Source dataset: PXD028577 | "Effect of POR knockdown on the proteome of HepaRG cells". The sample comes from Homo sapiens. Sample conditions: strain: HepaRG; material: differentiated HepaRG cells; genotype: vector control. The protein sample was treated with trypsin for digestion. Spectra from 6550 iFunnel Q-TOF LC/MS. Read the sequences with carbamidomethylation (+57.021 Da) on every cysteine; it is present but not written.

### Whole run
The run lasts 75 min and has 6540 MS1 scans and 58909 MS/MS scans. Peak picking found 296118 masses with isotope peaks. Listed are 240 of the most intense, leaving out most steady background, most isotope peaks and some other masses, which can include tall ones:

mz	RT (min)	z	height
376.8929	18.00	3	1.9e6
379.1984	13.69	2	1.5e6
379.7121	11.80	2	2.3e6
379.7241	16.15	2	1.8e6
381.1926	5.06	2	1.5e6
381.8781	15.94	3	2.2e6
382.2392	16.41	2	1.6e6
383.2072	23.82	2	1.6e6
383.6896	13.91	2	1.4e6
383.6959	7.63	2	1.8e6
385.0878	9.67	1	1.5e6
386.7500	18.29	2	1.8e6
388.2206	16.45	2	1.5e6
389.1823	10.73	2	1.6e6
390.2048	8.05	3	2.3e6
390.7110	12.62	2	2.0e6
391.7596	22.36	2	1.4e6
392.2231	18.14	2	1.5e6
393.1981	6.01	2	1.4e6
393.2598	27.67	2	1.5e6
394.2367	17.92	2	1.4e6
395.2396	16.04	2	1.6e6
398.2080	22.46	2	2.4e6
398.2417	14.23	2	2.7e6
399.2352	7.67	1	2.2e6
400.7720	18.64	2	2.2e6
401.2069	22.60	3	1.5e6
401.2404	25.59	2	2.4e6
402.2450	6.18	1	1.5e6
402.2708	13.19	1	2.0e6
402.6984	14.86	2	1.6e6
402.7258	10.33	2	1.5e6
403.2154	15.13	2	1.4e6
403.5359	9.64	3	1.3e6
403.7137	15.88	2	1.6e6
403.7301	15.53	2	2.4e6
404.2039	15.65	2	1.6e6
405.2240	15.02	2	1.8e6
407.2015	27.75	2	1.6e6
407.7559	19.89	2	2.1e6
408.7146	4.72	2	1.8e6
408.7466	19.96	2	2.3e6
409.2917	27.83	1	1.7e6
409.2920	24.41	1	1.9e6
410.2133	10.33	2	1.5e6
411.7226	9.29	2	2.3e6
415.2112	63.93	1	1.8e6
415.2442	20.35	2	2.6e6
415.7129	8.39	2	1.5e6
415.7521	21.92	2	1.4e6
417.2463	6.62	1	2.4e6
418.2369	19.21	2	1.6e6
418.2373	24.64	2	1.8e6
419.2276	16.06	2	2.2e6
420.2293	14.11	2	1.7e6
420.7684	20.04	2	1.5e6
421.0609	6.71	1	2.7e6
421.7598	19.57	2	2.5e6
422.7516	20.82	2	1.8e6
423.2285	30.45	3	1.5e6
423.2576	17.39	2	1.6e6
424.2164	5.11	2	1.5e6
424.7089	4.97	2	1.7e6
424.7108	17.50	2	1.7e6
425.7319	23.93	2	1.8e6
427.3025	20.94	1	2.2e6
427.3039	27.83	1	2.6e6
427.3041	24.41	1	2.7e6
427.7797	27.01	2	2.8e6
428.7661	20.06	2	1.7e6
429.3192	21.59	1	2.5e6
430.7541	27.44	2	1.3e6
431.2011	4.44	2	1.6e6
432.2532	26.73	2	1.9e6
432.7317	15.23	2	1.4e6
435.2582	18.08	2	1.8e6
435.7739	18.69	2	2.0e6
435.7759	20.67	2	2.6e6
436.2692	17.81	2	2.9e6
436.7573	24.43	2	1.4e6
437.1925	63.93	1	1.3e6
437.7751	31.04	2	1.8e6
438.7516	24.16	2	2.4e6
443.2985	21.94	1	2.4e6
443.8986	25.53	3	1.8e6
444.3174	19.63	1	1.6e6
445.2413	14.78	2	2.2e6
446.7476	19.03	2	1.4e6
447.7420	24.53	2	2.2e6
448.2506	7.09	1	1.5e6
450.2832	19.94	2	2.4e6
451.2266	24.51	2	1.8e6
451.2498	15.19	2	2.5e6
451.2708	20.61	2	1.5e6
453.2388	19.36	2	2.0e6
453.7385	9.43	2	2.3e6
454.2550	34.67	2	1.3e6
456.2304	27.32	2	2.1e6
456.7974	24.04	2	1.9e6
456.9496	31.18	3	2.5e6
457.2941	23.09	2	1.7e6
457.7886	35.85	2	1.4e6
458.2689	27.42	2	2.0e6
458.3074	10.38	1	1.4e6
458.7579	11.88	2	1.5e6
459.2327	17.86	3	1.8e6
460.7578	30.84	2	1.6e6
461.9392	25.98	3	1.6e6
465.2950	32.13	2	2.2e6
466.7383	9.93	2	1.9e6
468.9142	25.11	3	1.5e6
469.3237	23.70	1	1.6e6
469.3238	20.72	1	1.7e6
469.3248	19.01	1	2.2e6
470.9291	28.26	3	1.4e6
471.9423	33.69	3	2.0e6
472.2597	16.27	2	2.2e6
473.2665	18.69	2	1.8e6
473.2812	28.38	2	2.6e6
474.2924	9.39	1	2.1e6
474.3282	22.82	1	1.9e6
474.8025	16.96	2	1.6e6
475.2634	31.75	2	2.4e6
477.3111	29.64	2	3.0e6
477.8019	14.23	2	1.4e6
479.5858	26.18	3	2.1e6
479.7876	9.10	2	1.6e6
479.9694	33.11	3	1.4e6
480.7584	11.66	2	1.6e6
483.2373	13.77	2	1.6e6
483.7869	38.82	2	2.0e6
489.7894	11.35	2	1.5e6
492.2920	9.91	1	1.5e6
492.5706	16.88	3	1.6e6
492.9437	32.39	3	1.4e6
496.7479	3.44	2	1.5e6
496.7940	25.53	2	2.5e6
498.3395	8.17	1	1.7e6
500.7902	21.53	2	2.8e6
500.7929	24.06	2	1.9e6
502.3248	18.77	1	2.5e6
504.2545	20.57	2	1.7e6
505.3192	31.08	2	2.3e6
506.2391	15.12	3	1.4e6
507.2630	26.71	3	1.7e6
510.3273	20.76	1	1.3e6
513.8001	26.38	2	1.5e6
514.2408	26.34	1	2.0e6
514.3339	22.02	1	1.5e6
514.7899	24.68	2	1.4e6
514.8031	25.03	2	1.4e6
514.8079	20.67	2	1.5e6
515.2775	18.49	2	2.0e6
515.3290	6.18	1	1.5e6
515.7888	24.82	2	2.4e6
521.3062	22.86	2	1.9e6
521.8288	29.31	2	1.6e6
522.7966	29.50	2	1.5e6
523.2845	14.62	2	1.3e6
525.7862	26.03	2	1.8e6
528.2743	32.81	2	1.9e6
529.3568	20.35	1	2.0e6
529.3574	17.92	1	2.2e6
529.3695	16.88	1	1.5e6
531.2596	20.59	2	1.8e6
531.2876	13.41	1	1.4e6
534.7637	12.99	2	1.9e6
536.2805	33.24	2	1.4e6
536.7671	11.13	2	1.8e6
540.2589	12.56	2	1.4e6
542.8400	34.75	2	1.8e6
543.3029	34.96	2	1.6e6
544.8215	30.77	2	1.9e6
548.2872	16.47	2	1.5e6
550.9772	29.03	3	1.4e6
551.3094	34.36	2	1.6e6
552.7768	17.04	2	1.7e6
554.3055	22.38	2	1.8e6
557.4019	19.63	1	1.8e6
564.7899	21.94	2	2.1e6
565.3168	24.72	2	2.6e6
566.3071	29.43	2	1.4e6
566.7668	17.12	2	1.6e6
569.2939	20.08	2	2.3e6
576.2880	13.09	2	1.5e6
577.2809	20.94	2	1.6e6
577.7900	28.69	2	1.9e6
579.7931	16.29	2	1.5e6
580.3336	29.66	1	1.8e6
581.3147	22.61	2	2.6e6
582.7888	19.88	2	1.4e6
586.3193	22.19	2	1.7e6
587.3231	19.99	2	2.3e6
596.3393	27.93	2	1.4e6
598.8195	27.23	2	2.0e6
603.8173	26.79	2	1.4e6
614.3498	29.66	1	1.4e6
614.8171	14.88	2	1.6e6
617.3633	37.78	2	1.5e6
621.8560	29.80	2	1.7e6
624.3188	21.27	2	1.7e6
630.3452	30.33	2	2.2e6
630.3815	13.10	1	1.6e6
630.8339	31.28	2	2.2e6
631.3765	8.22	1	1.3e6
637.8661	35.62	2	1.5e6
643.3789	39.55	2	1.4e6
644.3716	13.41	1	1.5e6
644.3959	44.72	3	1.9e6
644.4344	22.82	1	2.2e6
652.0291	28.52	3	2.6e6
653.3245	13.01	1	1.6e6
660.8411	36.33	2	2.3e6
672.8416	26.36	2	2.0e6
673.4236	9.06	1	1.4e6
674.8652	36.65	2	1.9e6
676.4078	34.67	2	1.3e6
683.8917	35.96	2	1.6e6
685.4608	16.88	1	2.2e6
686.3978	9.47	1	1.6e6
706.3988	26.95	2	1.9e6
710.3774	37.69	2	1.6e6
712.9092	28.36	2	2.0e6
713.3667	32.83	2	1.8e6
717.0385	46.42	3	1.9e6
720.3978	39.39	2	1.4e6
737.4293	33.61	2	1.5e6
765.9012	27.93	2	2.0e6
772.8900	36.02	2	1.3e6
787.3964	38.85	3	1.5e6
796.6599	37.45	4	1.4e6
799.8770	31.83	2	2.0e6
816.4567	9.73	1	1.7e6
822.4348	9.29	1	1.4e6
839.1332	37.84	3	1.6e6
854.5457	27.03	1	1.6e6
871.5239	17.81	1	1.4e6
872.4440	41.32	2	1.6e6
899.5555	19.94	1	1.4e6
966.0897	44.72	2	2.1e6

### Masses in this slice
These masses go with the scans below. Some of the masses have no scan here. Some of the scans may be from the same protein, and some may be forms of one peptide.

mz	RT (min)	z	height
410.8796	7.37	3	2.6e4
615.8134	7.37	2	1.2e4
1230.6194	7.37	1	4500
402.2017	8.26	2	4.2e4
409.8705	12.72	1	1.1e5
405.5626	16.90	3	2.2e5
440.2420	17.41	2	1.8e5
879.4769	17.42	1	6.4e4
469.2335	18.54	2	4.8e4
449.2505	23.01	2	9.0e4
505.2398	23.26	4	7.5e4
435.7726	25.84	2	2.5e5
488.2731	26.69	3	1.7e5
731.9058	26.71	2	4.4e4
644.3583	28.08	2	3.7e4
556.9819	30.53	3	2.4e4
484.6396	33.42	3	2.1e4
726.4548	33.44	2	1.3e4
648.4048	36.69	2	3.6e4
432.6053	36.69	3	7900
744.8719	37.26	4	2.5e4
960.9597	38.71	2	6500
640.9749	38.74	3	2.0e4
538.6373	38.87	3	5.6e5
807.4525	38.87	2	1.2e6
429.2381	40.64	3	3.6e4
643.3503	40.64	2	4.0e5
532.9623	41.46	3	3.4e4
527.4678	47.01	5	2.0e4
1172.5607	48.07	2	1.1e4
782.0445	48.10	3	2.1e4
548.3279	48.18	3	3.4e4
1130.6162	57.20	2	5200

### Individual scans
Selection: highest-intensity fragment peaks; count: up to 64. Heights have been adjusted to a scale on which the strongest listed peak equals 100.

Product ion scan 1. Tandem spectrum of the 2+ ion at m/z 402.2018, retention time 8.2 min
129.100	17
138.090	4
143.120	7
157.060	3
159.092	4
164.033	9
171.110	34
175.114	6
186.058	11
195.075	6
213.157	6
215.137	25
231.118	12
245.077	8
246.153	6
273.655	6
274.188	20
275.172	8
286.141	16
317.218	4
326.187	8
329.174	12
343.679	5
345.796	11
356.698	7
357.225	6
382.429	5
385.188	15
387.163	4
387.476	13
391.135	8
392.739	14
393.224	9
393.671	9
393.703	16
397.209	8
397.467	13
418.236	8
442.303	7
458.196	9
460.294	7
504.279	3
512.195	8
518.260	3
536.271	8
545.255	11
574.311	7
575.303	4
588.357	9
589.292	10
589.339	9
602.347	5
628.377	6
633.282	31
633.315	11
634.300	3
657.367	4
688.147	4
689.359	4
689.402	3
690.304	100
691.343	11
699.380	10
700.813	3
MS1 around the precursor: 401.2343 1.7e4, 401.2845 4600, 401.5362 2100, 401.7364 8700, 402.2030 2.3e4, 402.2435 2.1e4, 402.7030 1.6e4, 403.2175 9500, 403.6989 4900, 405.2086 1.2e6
Best candidate: LGDDEVR
Estimated probability: 0.85
Runners-up: something else [0.15]
Fragment matches:
143.120,a2
171.110,b2
274.188,y2
286.141,b3
512.195,b5-H2O
518.260,y4
633.282,y5
690.304,y6

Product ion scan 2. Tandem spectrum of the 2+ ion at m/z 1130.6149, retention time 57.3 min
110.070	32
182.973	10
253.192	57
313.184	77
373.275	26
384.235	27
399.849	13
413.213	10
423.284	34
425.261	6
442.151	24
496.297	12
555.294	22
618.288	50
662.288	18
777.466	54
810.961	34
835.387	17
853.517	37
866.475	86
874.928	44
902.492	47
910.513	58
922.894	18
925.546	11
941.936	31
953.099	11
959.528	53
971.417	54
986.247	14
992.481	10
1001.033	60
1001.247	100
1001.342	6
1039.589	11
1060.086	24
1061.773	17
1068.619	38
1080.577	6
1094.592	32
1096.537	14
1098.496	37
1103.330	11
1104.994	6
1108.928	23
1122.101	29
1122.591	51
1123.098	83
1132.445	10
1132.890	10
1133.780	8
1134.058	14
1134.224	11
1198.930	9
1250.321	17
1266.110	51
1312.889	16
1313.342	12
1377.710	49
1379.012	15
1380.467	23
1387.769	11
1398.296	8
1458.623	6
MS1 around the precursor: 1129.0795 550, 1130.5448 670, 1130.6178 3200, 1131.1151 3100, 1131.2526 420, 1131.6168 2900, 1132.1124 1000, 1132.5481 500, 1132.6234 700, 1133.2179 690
Best candidate: CIALAQ(-17.03)LLVEQNFPAIAIHR
Estimated probability: 0.15
Runners-up: CIALAQLLVEQN(-17.03)FPAIAIHR [0.05]; CIALAQLLVEQ(-17.03)NFPAIAIHR [0.05]; something else [0.75]
The fragments leave the site open.
Fragment matches for the first candidate:
110.070,imm(H)
425.261,y3
496.297,y4
777.466,y7
810.961,y14²⁺
866.475,b8
1094.592,b10
1122.101,precursor-NH3²⁺
1377.710,y12-NH3

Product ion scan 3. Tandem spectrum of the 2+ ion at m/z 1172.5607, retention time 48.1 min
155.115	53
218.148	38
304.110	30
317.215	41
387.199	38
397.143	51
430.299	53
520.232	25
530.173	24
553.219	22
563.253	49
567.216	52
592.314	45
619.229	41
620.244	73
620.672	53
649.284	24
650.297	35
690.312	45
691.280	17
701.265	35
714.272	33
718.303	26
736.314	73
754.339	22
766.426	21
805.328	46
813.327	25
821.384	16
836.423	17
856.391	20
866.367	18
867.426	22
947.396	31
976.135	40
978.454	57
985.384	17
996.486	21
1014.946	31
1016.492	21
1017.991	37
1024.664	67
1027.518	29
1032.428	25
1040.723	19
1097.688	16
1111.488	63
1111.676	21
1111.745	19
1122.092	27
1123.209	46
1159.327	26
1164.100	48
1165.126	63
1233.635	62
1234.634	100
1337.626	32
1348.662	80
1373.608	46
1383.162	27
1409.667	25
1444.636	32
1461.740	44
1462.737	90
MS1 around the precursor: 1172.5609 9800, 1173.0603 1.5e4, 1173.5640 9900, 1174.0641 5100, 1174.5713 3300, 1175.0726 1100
Best candidate: ESSFDAVFLDPFDNCGLIVAK
Estimated probability: 0.90
Runners-up: -
Fragment matches:
218.148,y2
304.110,b3
317.215,y3
430.299,y4
619.229,b6-H2O
718.303,b7-H2O
736.314,b7
978.454,b9-H2O
996.486,b9
1111.488,b10
1233.635,y11
1337.626,b12-H2O
1348.662,y12
1461.740,y13

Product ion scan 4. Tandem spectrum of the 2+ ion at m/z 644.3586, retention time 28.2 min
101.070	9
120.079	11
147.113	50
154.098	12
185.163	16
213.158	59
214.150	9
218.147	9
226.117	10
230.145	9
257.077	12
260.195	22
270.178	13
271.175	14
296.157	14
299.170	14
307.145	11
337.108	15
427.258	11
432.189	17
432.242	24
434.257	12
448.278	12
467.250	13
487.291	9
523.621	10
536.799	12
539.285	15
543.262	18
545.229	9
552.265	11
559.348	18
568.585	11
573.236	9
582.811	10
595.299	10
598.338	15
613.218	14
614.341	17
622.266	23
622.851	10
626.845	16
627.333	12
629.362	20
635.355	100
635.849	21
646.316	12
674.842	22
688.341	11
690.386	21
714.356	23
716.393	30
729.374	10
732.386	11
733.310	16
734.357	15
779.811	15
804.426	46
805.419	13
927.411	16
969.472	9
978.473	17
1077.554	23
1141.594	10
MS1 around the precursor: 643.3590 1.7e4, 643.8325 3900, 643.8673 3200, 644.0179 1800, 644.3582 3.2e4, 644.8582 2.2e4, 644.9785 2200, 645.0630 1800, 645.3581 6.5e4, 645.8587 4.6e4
Best candidate: (+43.01)-QALKNMGEILK
Estimated probability: 0.60
Runners-up: QALK(+43.01)NMGEILK [0.30]
The fragments leave the site open.
Fragment matches for the first candidate:
101.070,imm(Q)
147.113,y1
260.195,y2
271.175,y5-H2O²⁺
559.348,y5
598.338,b5
635.355,precursor-H2O²⁺
635.849,precursor-NH3²⁺
690.386,y6
729.374,b6
804.426,y7
1141.594,b10

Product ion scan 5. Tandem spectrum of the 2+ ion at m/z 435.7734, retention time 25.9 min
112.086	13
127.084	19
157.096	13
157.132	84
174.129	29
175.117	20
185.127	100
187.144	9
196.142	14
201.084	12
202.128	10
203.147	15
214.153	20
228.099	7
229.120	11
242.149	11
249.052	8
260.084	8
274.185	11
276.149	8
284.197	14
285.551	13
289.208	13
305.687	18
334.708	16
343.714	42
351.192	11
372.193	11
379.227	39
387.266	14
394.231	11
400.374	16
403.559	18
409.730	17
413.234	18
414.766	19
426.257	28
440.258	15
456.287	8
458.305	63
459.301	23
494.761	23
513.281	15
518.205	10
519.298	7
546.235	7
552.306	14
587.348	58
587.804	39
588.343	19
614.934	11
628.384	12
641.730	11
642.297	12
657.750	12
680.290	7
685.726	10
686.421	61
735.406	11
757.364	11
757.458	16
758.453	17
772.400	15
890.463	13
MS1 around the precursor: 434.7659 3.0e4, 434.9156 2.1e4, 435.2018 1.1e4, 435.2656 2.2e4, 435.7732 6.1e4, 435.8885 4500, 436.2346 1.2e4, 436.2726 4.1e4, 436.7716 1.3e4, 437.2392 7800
Best candidate: LAVEAVLR
Estimated probability: 0.75
Runners-up: LAVEALVR [0.05]; something else [0.20]
More than one sequence is compatible with the scan.
Fragment matches for the first candidate:
112.086,imm(R-NH3)
157.132,a2
175.117,y1
185.127,b2
201.084,internal-EA
284.197,b3
334.708,y6-H2O²⁺
343.714,y6²⁺
379.227,y7²⁺
387.266,y3
413.234,b4
458.305,y4
587.348,y5
686.421,y6
757.458,y7

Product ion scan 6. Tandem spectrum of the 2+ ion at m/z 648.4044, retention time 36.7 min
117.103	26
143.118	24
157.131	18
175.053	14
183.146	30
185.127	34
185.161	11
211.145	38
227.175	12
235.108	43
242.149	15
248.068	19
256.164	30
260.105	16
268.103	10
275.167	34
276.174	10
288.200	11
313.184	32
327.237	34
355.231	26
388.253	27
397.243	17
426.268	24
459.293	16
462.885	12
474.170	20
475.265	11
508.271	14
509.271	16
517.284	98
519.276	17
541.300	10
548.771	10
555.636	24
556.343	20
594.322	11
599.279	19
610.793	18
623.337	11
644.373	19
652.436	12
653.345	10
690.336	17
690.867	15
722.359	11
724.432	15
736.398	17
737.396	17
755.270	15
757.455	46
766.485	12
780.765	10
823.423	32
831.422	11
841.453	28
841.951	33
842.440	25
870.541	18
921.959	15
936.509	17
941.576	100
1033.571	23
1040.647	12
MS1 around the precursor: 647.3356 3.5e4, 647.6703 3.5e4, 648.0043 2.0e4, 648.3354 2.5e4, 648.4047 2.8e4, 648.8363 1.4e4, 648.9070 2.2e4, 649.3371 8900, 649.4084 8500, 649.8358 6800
Best candidate: LAAVALINAAIQK
Estimated probability: 0.99
Runners-up: -
Fragment matches:
157.131,a2
185.127,b2
242.149,internal-AAV
256.164,b3
275.167,y2
313.184,internal-AIQ
327.237,a4
355.231,b4
388.253,y3
426.268,b5
459.293,y4
556.343,y11²⁺
644.373,y6
652.436,b7
757.455,y7
766.485,b8
870.541,y8
941.576,y9
1040.647,y10

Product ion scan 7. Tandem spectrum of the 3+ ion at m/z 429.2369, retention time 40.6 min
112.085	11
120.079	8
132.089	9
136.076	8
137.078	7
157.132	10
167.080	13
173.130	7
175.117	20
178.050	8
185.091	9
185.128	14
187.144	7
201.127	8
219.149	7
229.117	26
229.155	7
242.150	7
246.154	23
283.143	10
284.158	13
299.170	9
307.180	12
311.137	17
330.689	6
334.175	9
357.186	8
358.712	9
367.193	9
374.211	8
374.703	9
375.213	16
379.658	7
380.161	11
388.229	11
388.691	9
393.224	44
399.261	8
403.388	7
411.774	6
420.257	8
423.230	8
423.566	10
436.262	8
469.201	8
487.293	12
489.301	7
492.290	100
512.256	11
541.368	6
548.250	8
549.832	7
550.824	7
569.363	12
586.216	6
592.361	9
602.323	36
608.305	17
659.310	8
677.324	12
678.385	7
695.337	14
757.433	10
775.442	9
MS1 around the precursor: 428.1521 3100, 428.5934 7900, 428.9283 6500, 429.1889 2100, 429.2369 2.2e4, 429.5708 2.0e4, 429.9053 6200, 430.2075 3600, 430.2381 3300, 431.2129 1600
Best candidate: YFSLPSVVFAR
Estimated probability: 0.99
Runners-up: -
Fragment matches:
112.085,imm(R-NH3)
120.079,imm(F)
136.076,imm(Y)
167.080,internal-PS-H2O
175.117,y1
185.091,internal-PS
246.154,y2
283.143,a2
284.158,internal-PSV
311.137,b2
330.689,y6-H2O²⁺
375.213,y3-H2O
380.161,b3-H2O
388.229,y7²⁺
393.224,y3
423.230,precursor-H2O³⁺
423.566,precursor-H2O³⁺ M+1
492.290,y4
608.305,b5
677.324,b6-H2O
678.385,y6
695.337,b6
757.433,y7-H2O
775.442,y7
Likely interfering peptide: ALLTGLLDLQAR (3+), giving b2 185.128, y3 374.211, b4 399.261, y4 487.293, b6 569.363, y5 602.323

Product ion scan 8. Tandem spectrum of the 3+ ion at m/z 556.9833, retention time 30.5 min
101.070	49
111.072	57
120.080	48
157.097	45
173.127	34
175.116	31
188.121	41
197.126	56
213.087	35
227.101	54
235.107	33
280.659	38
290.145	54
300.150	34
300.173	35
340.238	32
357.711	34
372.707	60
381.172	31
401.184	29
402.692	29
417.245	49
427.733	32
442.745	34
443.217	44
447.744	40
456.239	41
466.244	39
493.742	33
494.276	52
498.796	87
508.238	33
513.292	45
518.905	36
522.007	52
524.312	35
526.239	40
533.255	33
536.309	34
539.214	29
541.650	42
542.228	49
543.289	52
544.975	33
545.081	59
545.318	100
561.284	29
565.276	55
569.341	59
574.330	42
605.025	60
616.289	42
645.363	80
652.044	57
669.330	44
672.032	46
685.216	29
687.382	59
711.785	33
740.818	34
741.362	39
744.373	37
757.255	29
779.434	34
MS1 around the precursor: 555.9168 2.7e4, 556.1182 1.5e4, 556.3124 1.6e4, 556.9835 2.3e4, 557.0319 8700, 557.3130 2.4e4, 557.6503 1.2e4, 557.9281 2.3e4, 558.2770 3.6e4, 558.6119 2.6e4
Best candidate: LGKPGLGGSSGLAGAWLK
Estimated probability: 0.60
Runners-up: something else [0.40]
Fragment matches:
427.733,b10²⁺
442.745,y9-H2O²⁺
447.744,b11-NH3²⁺
543.289,y12-H2O²⁺
574.330,y5
645.363,y6

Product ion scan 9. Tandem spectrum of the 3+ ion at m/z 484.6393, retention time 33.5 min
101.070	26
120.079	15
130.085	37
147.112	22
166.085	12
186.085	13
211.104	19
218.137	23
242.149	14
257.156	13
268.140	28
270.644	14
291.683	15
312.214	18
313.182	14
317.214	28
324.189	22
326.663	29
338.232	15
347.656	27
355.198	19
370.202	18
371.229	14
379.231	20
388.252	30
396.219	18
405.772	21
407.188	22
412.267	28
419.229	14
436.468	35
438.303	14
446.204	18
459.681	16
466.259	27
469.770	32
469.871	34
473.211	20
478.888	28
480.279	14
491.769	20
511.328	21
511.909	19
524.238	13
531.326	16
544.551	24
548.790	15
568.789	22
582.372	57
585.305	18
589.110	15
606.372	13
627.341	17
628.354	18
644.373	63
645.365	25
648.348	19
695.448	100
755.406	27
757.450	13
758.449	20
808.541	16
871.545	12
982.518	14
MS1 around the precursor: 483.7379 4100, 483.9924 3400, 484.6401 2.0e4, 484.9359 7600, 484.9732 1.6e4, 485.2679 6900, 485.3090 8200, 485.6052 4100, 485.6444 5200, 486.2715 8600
Against scan 6, the neutral mass is about 156.10 Da heavier. The peaks in common include that scan's y3, y6 and y7. Moved by the same mass: scan 6's b3 to 412.267 (b4 here), b4 to 511.328 (b5 here), b5 to 582.372 (b6 here), b7 to 808.541 (b8 here).
Best candidate: RLAAVALINAAIQK
Estimated probability: 0.99
Runners-up: -
Fragment matches:
101.070,imm(Q)
130.085,y1-NH3
147.112,y1
242.149,internal-AAV
257.156,y5-NH3²⁺
291.683,b6²⁺
371.229,y3-NH3
379.231,y7²⁺
388.252,y3
412.267,b4
511.328,b5
582.372,b6
627.341,y6-NH3
644.373,y6
695.448,b7
757.450,y7
808.541,b8

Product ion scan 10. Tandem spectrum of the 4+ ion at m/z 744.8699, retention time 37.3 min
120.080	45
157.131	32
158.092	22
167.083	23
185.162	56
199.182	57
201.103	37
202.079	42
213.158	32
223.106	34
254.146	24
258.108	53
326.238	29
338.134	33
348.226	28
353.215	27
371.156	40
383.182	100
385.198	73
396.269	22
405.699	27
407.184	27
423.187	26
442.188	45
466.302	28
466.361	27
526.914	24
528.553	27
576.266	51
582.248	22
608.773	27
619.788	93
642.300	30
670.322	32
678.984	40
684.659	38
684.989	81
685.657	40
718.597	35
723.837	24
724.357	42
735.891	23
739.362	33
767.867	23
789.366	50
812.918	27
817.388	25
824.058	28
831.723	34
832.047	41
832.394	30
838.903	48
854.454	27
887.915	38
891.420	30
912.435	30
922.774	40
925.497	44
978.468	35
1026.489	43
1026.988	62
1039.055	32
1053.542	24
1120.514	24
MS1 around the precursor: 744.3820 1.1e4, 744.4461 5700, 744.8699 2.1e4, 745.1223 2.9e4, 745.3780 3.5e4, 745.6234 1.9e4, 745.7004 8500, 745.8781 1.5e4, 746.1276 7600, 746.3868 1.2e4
Best candidate: VIISAPSADAPMFVMGVNHEK(+43.01)YDNSLK
Estimated probability: 0.30
Runners-up: something else [0.70]
Fragment matches:
120.080,imm(F)
185.162,a2
213.158,b2
258.108,internal-ADA
326.238,b3
371.156,internal-PSAD
442.188,internal-PSADA
466.302,b5-H2O
684.659,y17³⁺
684.989,y17³⁺ M+1
739.362,y6
789.366,y13²⁺
831.723,y22³⁺
838.903,y14²⁺
854.454,b9
912.435,y15²⁺
925.497,b10
1026.489,y17²⁺
1026.988,y17²⁺ M+1

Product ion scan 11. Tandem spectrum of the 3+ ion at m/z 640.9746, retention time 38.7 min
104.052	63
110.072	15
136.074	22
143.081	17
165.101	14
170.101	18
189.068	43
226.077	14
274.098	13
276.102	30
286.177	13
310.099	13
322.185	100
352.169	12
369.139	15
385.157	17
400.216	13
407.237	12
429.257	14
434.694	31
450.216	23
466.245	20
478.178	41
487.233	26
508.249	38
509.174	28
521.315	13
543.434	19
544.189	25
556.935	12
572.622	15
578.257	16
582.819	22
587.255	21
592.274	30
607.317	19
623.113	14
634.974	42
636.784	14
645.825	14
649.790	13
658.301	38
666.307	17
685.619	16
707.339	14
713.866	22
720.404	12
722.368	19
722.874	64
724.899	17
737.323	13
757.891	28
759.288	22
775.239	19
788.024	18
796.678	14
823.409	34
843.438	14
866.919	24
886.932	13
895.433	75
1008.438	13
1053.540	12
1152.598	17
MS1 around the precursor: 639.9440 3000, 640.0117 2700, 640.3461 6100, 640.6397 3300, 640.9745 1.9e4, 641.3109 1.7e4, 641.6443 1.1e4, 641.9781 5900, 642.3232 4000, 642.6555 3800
Best candidate: MGSMAPGHVADFLVADFR
Estimated probability: 0.99
Runners-up: -
Fragment matches:
104.052,imm(M)
110.072,imm(H)
189.068,b2
276.102,b3
322.185,y2
385.157,b8²⁺
434.694,b9²⁺
478.178,b5
508.249,y4
607.317,y5
634.974,precursor-H2O³⁺
707.339,b14²⁺
713.866,y13-NH3²⁺
720.404,y6
722.368,y13²⁺
757.891,y14²⁺
823.409,y15²⁺
866.919,y16²⁺
886.932,y17-NH3²⁺
895.433,y17²⁺
1053.540,y9
1152.598,y10

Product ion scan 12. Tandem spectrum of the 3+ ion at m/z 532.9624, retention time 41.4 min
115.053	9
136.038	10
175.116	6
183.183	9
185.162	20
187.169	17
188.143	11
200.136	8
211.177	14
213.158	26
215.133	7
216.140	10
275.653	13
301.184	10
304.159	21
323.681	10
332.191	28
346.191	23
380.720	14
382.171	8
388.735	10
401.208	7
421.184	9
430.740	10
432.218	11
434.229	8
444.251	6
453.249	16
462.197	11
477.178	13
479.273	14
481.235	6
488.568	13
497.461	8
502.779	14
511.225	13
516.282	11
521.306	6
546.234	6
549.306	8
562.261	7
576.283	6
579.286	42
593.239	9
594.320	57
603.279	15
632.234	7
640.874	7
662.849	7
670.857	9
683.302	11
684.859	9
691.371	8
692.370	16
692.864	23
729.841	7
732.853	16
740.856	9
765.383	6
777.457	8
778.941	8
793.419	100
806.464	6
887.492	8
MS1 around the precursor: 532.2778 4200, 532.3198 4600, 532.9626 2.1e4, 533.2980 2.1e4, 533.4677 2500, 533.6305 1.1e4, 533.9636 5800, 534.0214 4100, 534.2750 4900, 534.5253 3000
Best candidate: LVIN(-17.03)GNPITIFQER
Estimated probability: 0.35
Runners-up: LVINGN(-17.03)PITIFQER [0.35]; something else [0.30]
The fragments leave the site open.
Fragment matches for the first candidate:
175.116,y1
185.162,a2
213.158,b2
304.159,y2
382.171,internal-IN(-17.03)GN
432.218,y3
562.261,y4-NH3
579.286,y4
594.320,b6
691.371,b7
692.370,y5
692.864,y12²⁺
793.419,y6
887.492,b9-H2O

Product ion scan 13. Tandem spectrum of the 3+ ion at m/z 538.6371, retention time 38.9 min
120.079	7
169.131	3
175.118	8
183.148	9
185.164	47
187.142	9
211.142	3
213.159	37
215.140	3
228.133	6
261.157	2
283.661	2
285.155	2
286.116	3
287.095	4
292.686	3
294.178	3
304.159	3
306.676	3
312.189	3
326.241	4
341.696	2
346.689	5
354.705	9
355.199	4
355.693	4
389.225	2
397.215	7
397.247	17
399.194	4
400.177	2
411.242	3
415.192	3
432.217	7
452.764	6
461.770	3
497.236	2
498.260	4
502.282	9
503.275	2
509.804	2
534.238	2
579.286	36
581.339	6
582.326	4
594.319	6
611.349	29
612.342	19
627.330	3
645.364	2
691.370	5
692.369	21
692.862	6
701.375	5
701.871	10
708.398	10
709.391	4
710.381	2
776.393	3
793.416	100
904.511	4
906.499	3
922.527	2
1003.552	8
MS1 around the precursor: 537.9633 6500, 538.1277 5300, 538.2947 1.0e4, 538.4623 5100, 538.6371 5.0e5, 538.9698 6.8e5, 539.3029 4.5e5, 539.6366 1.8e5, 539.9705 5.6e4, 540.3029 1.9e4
Best candidate: LVINGNPITIFQER
Estimated probability: 0.99
Runners-up: -
Fragment matches:
120.079,imm(F)
175.118,y1
183.148,internal-PI-CO
185.164,a2
187.142,internal-IT-CO
211.142,internal-PI
213.159,b2
215.140,internal-IT
228.133,internal-IN
261.157,internal-IF
285.155,internal-ING
294.178,internal-PIT-H2O
304.159,y2
312.189,internal-PIT
326.241,b3
346.689,y5²⁺
397.215,y6²⁺
399.194,internal-INGN
415.192,y3-NH3
432.217,y3
502.282,y8²⁺
579.286,y4
594.319,b6-NH3
611.349,b6
691.370,b7-NH3
692.369,y5
692.862,y12-NH3²⁺
701.375,y12²⁺
708.398,b7
776.393,y6-NH3
793.416,y6
904.511,b9-H2O
906.499,y7
922.527,b9
1003.552,y8

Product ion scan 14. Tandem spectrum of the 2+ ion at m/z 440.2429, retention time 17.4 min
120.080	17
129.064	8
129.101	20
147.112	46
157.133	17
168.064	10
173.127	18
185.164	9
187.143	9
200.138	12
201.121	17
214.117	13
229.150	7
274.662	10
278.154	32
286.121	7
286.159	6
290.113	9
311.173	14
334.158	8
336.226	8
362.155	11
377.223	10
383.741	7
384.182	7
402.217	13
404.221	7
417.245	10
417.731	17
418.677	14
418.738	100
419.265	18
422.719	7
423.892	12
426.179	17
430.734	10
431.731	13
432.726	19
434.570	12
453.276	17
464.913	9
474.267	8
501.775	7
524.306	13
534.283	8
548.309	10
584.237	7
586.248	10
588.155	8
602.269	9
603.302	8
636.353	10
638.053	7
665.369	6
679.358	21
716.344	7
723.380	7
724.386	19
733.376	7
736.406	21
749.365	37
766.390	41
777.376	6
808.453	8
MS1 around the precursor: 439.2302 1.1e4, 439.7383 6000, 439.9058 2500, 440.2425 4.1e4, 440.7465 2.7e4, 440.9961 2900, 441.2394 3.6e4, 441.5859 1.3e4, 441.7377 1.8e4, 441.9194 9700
Best candidate: ISICKMK
Estimated probability: 0.90
Runners-up: -
Fragment matches:
129.101,y1-H2O
147.112,y1
173.127,a2
201.121,b2
278.154,y2
402.217,internal-ICK
431.731,precursor-NH3²⁺
679.358,y5
716.344,b6-NH3
733.376,b6
749.365,y6-NH3
766.390,y6

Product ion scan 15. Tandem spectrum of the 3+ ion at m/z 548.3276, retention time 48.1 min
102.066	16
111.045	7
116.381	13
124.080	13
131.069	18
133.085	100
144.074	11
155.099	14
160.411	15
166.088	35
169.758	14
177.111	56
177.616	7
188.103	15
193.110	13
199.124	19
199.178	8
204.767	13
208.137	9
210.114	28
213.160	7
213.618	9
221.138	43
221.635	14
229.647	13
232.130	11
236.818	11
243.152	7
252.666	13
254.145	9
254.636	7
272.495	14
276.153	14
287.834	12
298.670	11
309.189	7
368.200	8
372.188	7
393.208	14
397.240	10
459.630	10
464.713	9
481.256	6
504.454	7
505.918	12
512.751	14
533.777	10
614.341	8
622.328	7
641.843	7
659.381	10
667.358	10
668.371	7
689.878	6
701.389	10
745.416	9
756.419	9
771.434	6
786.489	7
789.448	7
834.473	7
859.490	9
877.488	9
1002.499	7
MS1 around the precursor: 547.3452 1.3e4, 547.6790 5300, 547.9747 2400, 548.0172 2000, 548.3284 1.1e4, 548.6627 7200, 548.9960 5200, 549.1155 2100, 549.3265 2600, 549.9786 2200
Best candidate: no reliable match

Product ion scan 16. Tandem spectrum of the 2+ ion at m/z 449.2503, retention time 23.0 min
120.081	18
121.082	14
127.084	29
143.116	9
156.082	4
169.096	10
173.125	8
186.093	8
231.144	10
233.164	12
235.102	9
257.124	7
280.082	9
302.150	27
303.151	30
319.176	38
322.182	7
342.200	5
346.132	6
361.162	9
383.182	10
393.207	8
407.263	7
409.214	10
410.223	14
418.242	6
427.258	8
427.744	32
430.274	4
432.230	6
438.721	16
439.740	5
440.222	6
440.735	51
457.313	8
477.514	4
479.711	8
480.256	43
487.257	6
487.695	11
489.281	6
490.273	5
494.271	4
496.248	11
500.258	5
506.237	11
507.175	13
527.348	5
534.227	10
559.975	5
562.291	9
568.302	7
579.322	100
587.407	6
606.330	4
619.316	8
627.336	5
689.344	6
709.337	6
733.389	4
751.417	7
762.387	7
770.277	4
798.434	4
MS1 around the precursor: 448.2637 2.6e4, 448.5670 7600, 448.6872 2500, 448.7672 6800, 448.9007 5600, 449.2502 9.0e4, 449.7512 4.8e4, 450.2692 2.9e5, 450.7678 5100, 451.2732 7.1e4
Best candidate: FK(+43.01)VASFR
Estimated probability: 0.45
Runners-up: (+43.01)-FKVASFR [0.40]; something else [0.15]
The fragments leave the site open.
Fragment matches for the first candidate:
120.081,imm(F)
302.150,b2-NH3
319.176,b2
322.182,y2
409.214,y3
418.242,b3
440.735,precursor-NH3²⁺
480.256,y4
489.281,b4
562.291,y5-NH3
579.322,y5
733.389,y6-NH3

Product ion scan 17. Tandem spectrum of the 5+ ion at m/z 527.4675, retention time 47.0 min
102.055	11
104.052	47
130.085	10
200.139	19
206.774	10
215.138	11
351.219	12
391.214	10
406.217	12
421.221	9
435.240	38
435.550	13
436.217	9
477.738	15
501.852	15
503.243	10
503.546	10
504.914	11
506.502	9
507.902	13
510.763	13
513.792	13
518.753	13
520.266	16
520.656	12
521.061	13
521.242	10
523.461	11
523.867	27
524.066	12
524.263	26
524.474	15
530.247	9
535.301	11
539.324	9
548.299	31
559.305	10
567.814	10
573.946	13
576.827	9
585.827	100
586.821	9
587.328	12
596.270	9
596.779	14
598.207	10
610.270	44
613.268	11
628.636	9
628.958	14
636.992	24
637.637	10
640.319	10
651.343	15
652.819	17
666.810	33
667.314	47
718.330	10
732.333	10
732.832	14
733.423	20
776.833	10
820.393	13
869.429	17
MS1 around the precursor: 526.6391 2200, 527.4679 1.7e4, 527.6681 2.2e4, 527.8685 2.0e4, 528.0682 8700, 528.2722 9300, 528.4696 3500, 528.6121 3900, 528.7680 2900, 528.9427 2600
Best candidate: VIHDNFGIVEGLMTTVHAITATQK and a calcium ion in place of two protons (+37.947 Da), position not fixed by the fragments
Estimated probability: 0.40
Runners-up: something else [0.60]
Fragment matches:
104.052,imm(M)
130.085,y1-NH3
435.240,y8²⁺
523.867,precursor-H2O⁵⁺
524.066,precursor-H2O⁵⁺ M+1
524.263,precursor-H2O⁵⁺ M+2
535.301,y10²⁺
548.299,y5
585.827,y11²⁺
610.270,b11²⁺
651.343,y12²⁺
666.810,b12²⁺
667.314,b12²⁺ M+1
732.333,b13²⁺
732.832,b13²⁺ M+1
869.429,y16²⁺

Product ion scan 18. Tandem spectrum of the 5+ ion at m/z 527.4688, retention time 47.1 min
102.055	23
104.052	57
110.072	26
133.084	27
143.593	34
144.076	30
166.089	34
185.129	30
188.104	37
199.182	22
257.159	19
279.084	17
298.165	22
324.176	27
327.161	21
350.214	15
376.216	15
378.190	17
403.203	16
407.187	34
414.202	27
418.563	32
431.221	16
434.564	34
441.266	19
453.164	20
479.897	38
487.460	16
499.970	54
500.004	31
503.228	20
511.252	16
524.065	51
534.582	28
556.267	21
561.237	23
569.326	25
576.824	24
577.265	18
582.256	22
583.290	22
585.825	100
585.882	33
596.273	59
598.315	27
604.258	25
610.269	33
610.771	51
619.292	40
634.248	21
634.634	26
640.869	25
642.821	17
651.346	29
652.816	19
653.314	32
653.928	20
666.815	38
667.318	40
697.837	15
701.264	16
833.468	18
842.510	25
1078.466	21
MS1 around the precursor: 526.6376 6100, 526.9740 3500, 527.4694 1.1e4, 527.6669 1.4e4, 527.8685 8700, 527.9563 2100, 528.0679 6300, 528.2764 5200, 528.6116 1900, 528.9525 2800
Best candidate: unidentified

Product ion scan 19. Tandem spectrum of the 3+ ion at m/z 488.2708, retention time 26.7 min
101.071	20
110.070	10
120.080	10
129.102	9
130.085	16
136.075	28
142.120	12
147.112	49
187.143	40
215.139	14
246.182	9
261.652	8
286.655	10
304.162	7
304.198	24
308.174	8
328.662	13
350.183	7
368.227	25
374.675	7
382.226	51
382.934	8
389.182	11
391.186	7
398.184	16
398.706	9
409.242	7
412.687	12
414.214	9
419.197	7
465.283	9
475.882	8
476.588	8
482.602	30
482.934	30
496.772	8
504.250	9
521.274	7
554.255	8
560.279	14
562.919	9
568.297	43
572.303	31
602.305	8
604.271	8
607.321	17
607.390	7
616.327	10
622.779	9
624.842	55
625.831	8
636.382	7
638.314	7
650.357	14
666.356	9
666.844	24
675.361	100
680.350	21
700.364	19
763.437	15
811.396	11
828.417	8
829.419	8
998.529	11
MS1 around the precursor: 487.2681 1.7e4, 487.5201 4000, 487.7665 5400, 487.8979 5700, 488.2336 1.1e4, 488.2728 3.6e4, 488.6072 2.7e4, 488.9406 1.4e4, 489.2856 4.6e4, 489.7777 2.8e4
Best candidate: LTLHGLQQYYVK
Estimated probability: 0.99
Runners-up: -
Fragment matches:
101.071,imm(Q)
110.070,imm(H)
129.102,y1-H2O
130.085,y1-NH3
136.075,imm(Y)
147.112,y1
187.143,a2
215.139,b2
246.182,y2
261.652,b5²⁺
286.655,y4²⁺
382.226,b7²⁺
409.242,y3
465.283,b4
482.602,precursor-NH3³⁺
482.934,precursor-NH3³⁺ M+1
554.255,internal-QYYV
568.297,y9²⁺
572.303,y4
616.327,y10-NH3²⁺
624.842,y10²⁺
666.356,y11-H2O²⁺
666.844,y11-NH3²⁺
675.361,y11²⁺
700.364,y5
763.437,b7
811.396,y6-NH3
828.417,y6
829.419,y6 M+1
998.529,y8

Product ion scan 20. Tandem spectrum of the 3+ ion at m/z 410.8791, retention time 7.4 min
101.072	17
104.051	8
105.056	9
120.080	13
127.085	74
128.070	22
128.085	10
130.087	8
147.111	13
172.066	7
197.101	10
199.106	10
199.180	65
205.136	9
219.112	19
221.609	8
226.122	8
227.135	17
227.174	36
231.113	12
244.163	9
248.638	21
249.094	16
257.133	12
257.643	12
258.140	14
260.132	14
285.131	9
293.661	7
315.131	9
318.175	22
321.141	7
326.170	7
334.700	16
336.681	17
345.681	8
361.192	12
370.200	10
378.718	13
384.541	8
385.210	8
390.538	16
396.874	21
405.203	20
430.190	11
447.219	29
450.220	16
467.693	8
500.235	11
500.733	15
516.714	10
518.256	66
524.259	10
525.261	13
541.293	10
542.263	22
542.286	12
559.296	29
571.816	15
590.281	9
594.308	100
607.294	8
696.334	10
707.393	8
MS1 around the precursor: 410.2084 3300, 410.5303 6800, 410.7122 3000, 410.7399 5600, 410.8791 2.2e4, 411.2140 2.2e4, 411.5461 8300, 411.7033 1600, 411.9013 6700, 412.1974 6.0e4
Best candidate: FHGTVK(+43.01)AENGK
Estimated probability: 0.90
Runners-up: -
Fragment matches:
120.080,imm(F)
130.087,y1-NH3
147.111,y1
257.133,a2
285.131,b2
318.175,y3
405.203,precursor-NH3³⁺
430.190,y4-NH3
447.219,y4
500.235,y5-H2O
518.256,y5
524.259,b5-H2O
542.263,b5
542.286,y10²⁺
696.334,b6-NH3

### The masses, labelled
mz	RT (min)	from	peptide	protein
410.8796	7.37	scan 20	FHGTVK(+43.01)AENGK	GAPDH
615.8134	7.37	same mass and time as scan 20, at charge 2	FHGTVK(+43.01)AENGK	GAPDH
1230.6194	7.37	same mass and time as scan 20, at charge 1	FHGTVK(+43.01)AENGK	GAPDH
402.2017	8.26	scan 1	LGDDEVR	CAPRIN1
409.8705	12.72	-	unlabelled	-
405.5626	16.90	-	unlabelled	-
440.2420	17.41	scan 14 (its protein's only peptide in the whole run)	ISICKMK	NLRP3 (rests on one peptide)
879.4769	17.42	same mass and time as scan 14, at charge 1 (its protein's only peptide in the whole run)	ISICKMK	NLRP3 (rests on one peptide)
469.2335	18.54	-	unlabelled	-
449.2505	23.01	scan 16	FK(+43.01)VASFR (site uncertain)	PEBP1
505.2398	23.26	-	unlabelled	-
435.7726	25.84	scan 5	LAVEAVLR (uncertain)	CCT2, if the peptide is right
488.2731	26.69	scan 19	LTLHGLQQYYVK	DDX39B (or a close relative)
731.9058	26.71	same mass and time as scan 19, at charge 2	LTLHGLQQYYVK	DDX39B (or a close relative)
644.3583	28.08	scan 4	(+43.01)-QALKNMGEILK (site uncertain)	RIDA
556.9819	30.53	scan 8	LGKPGLGGSSGLAGAWLK (uncertain)	MGMT, if the peptide is right
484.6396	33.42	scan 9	RLAAVALINAAIQK	IQGAP1
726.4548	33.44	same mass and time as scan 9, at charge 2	RLAAVALINAAIQK	IQGAP1
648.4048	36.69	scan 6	LAAVALINAAIQK	IQGAP1
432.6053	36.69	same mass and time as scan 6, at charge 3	LAAVALINAAIQK	IQGAP1
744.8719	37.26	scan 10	VIISAPSADAPMFVMGVNHEK(+43.01)YDNSLK (only a guess)	GAPDH, if the peptide is right
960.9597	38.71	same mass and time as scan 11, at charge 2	MGSMAPGHVADFLVADFR	KHK
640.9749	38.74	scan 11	MGSMAPGHVADFLVADFR	KHK
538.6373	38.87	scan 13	LVINGNPITIFQER	GAPDH
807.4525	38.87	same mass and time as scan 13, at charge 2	LVINGNPITIFQER	GAPDH
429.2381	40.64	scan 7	YFSLPSVVFAR	UGT1A9 (or a close relative)
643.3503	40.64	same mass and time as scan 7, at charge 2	YFSLPSVVFAR	UGT1A9 (or a close relative)
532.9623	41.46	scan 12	LVIN(-17.03)GNPITIFQER (only a guess)	GAPDH, if the peptide is right
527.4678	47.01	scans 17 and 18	VIHDNFGIVEGLMTTVHAITATQK plus a calcium ion in place of two protons (+37.947 Da), site not determined (only a guess)	GAPDH, if the peptide is right
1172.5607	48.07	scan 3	ESSFDAVFLDPFDNCGLIVAK	UGT1A9
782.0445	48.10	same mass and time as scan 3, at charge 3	ESSFDAVFLDPFDNCGLIVAK	UGT1A9
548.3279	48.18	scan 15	unlabelled	-
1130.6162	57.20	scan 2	CIALAQ(-17.03)LLVEQNFPAIAIHR (only a guess)	DDX39B, if the peptide is right

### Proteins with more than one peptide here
- Scans 3 and 7: 2 peptides of UDP-glucuronosyltransferase 1A9 (UGT1A9, O60656). These scans cover residues 139-170 of its 530 residues. 1 of the peptides could also come from a close relative.
- Scans 6 and 9: 2 peptides of Ras GTPase-activating-like protein IQGAP1 (IQGAP1, P46940). These scans cover residues 388-401 of its 1657 residues.
- Scans 13 and 20: 2 peptides of Glyceraldehyde-3-phosphate dehydrogenase (GAPDH, P04406). These scans cover residues 56-80 of its 335 residues. Scans 10, 12 and 17 may belong here too.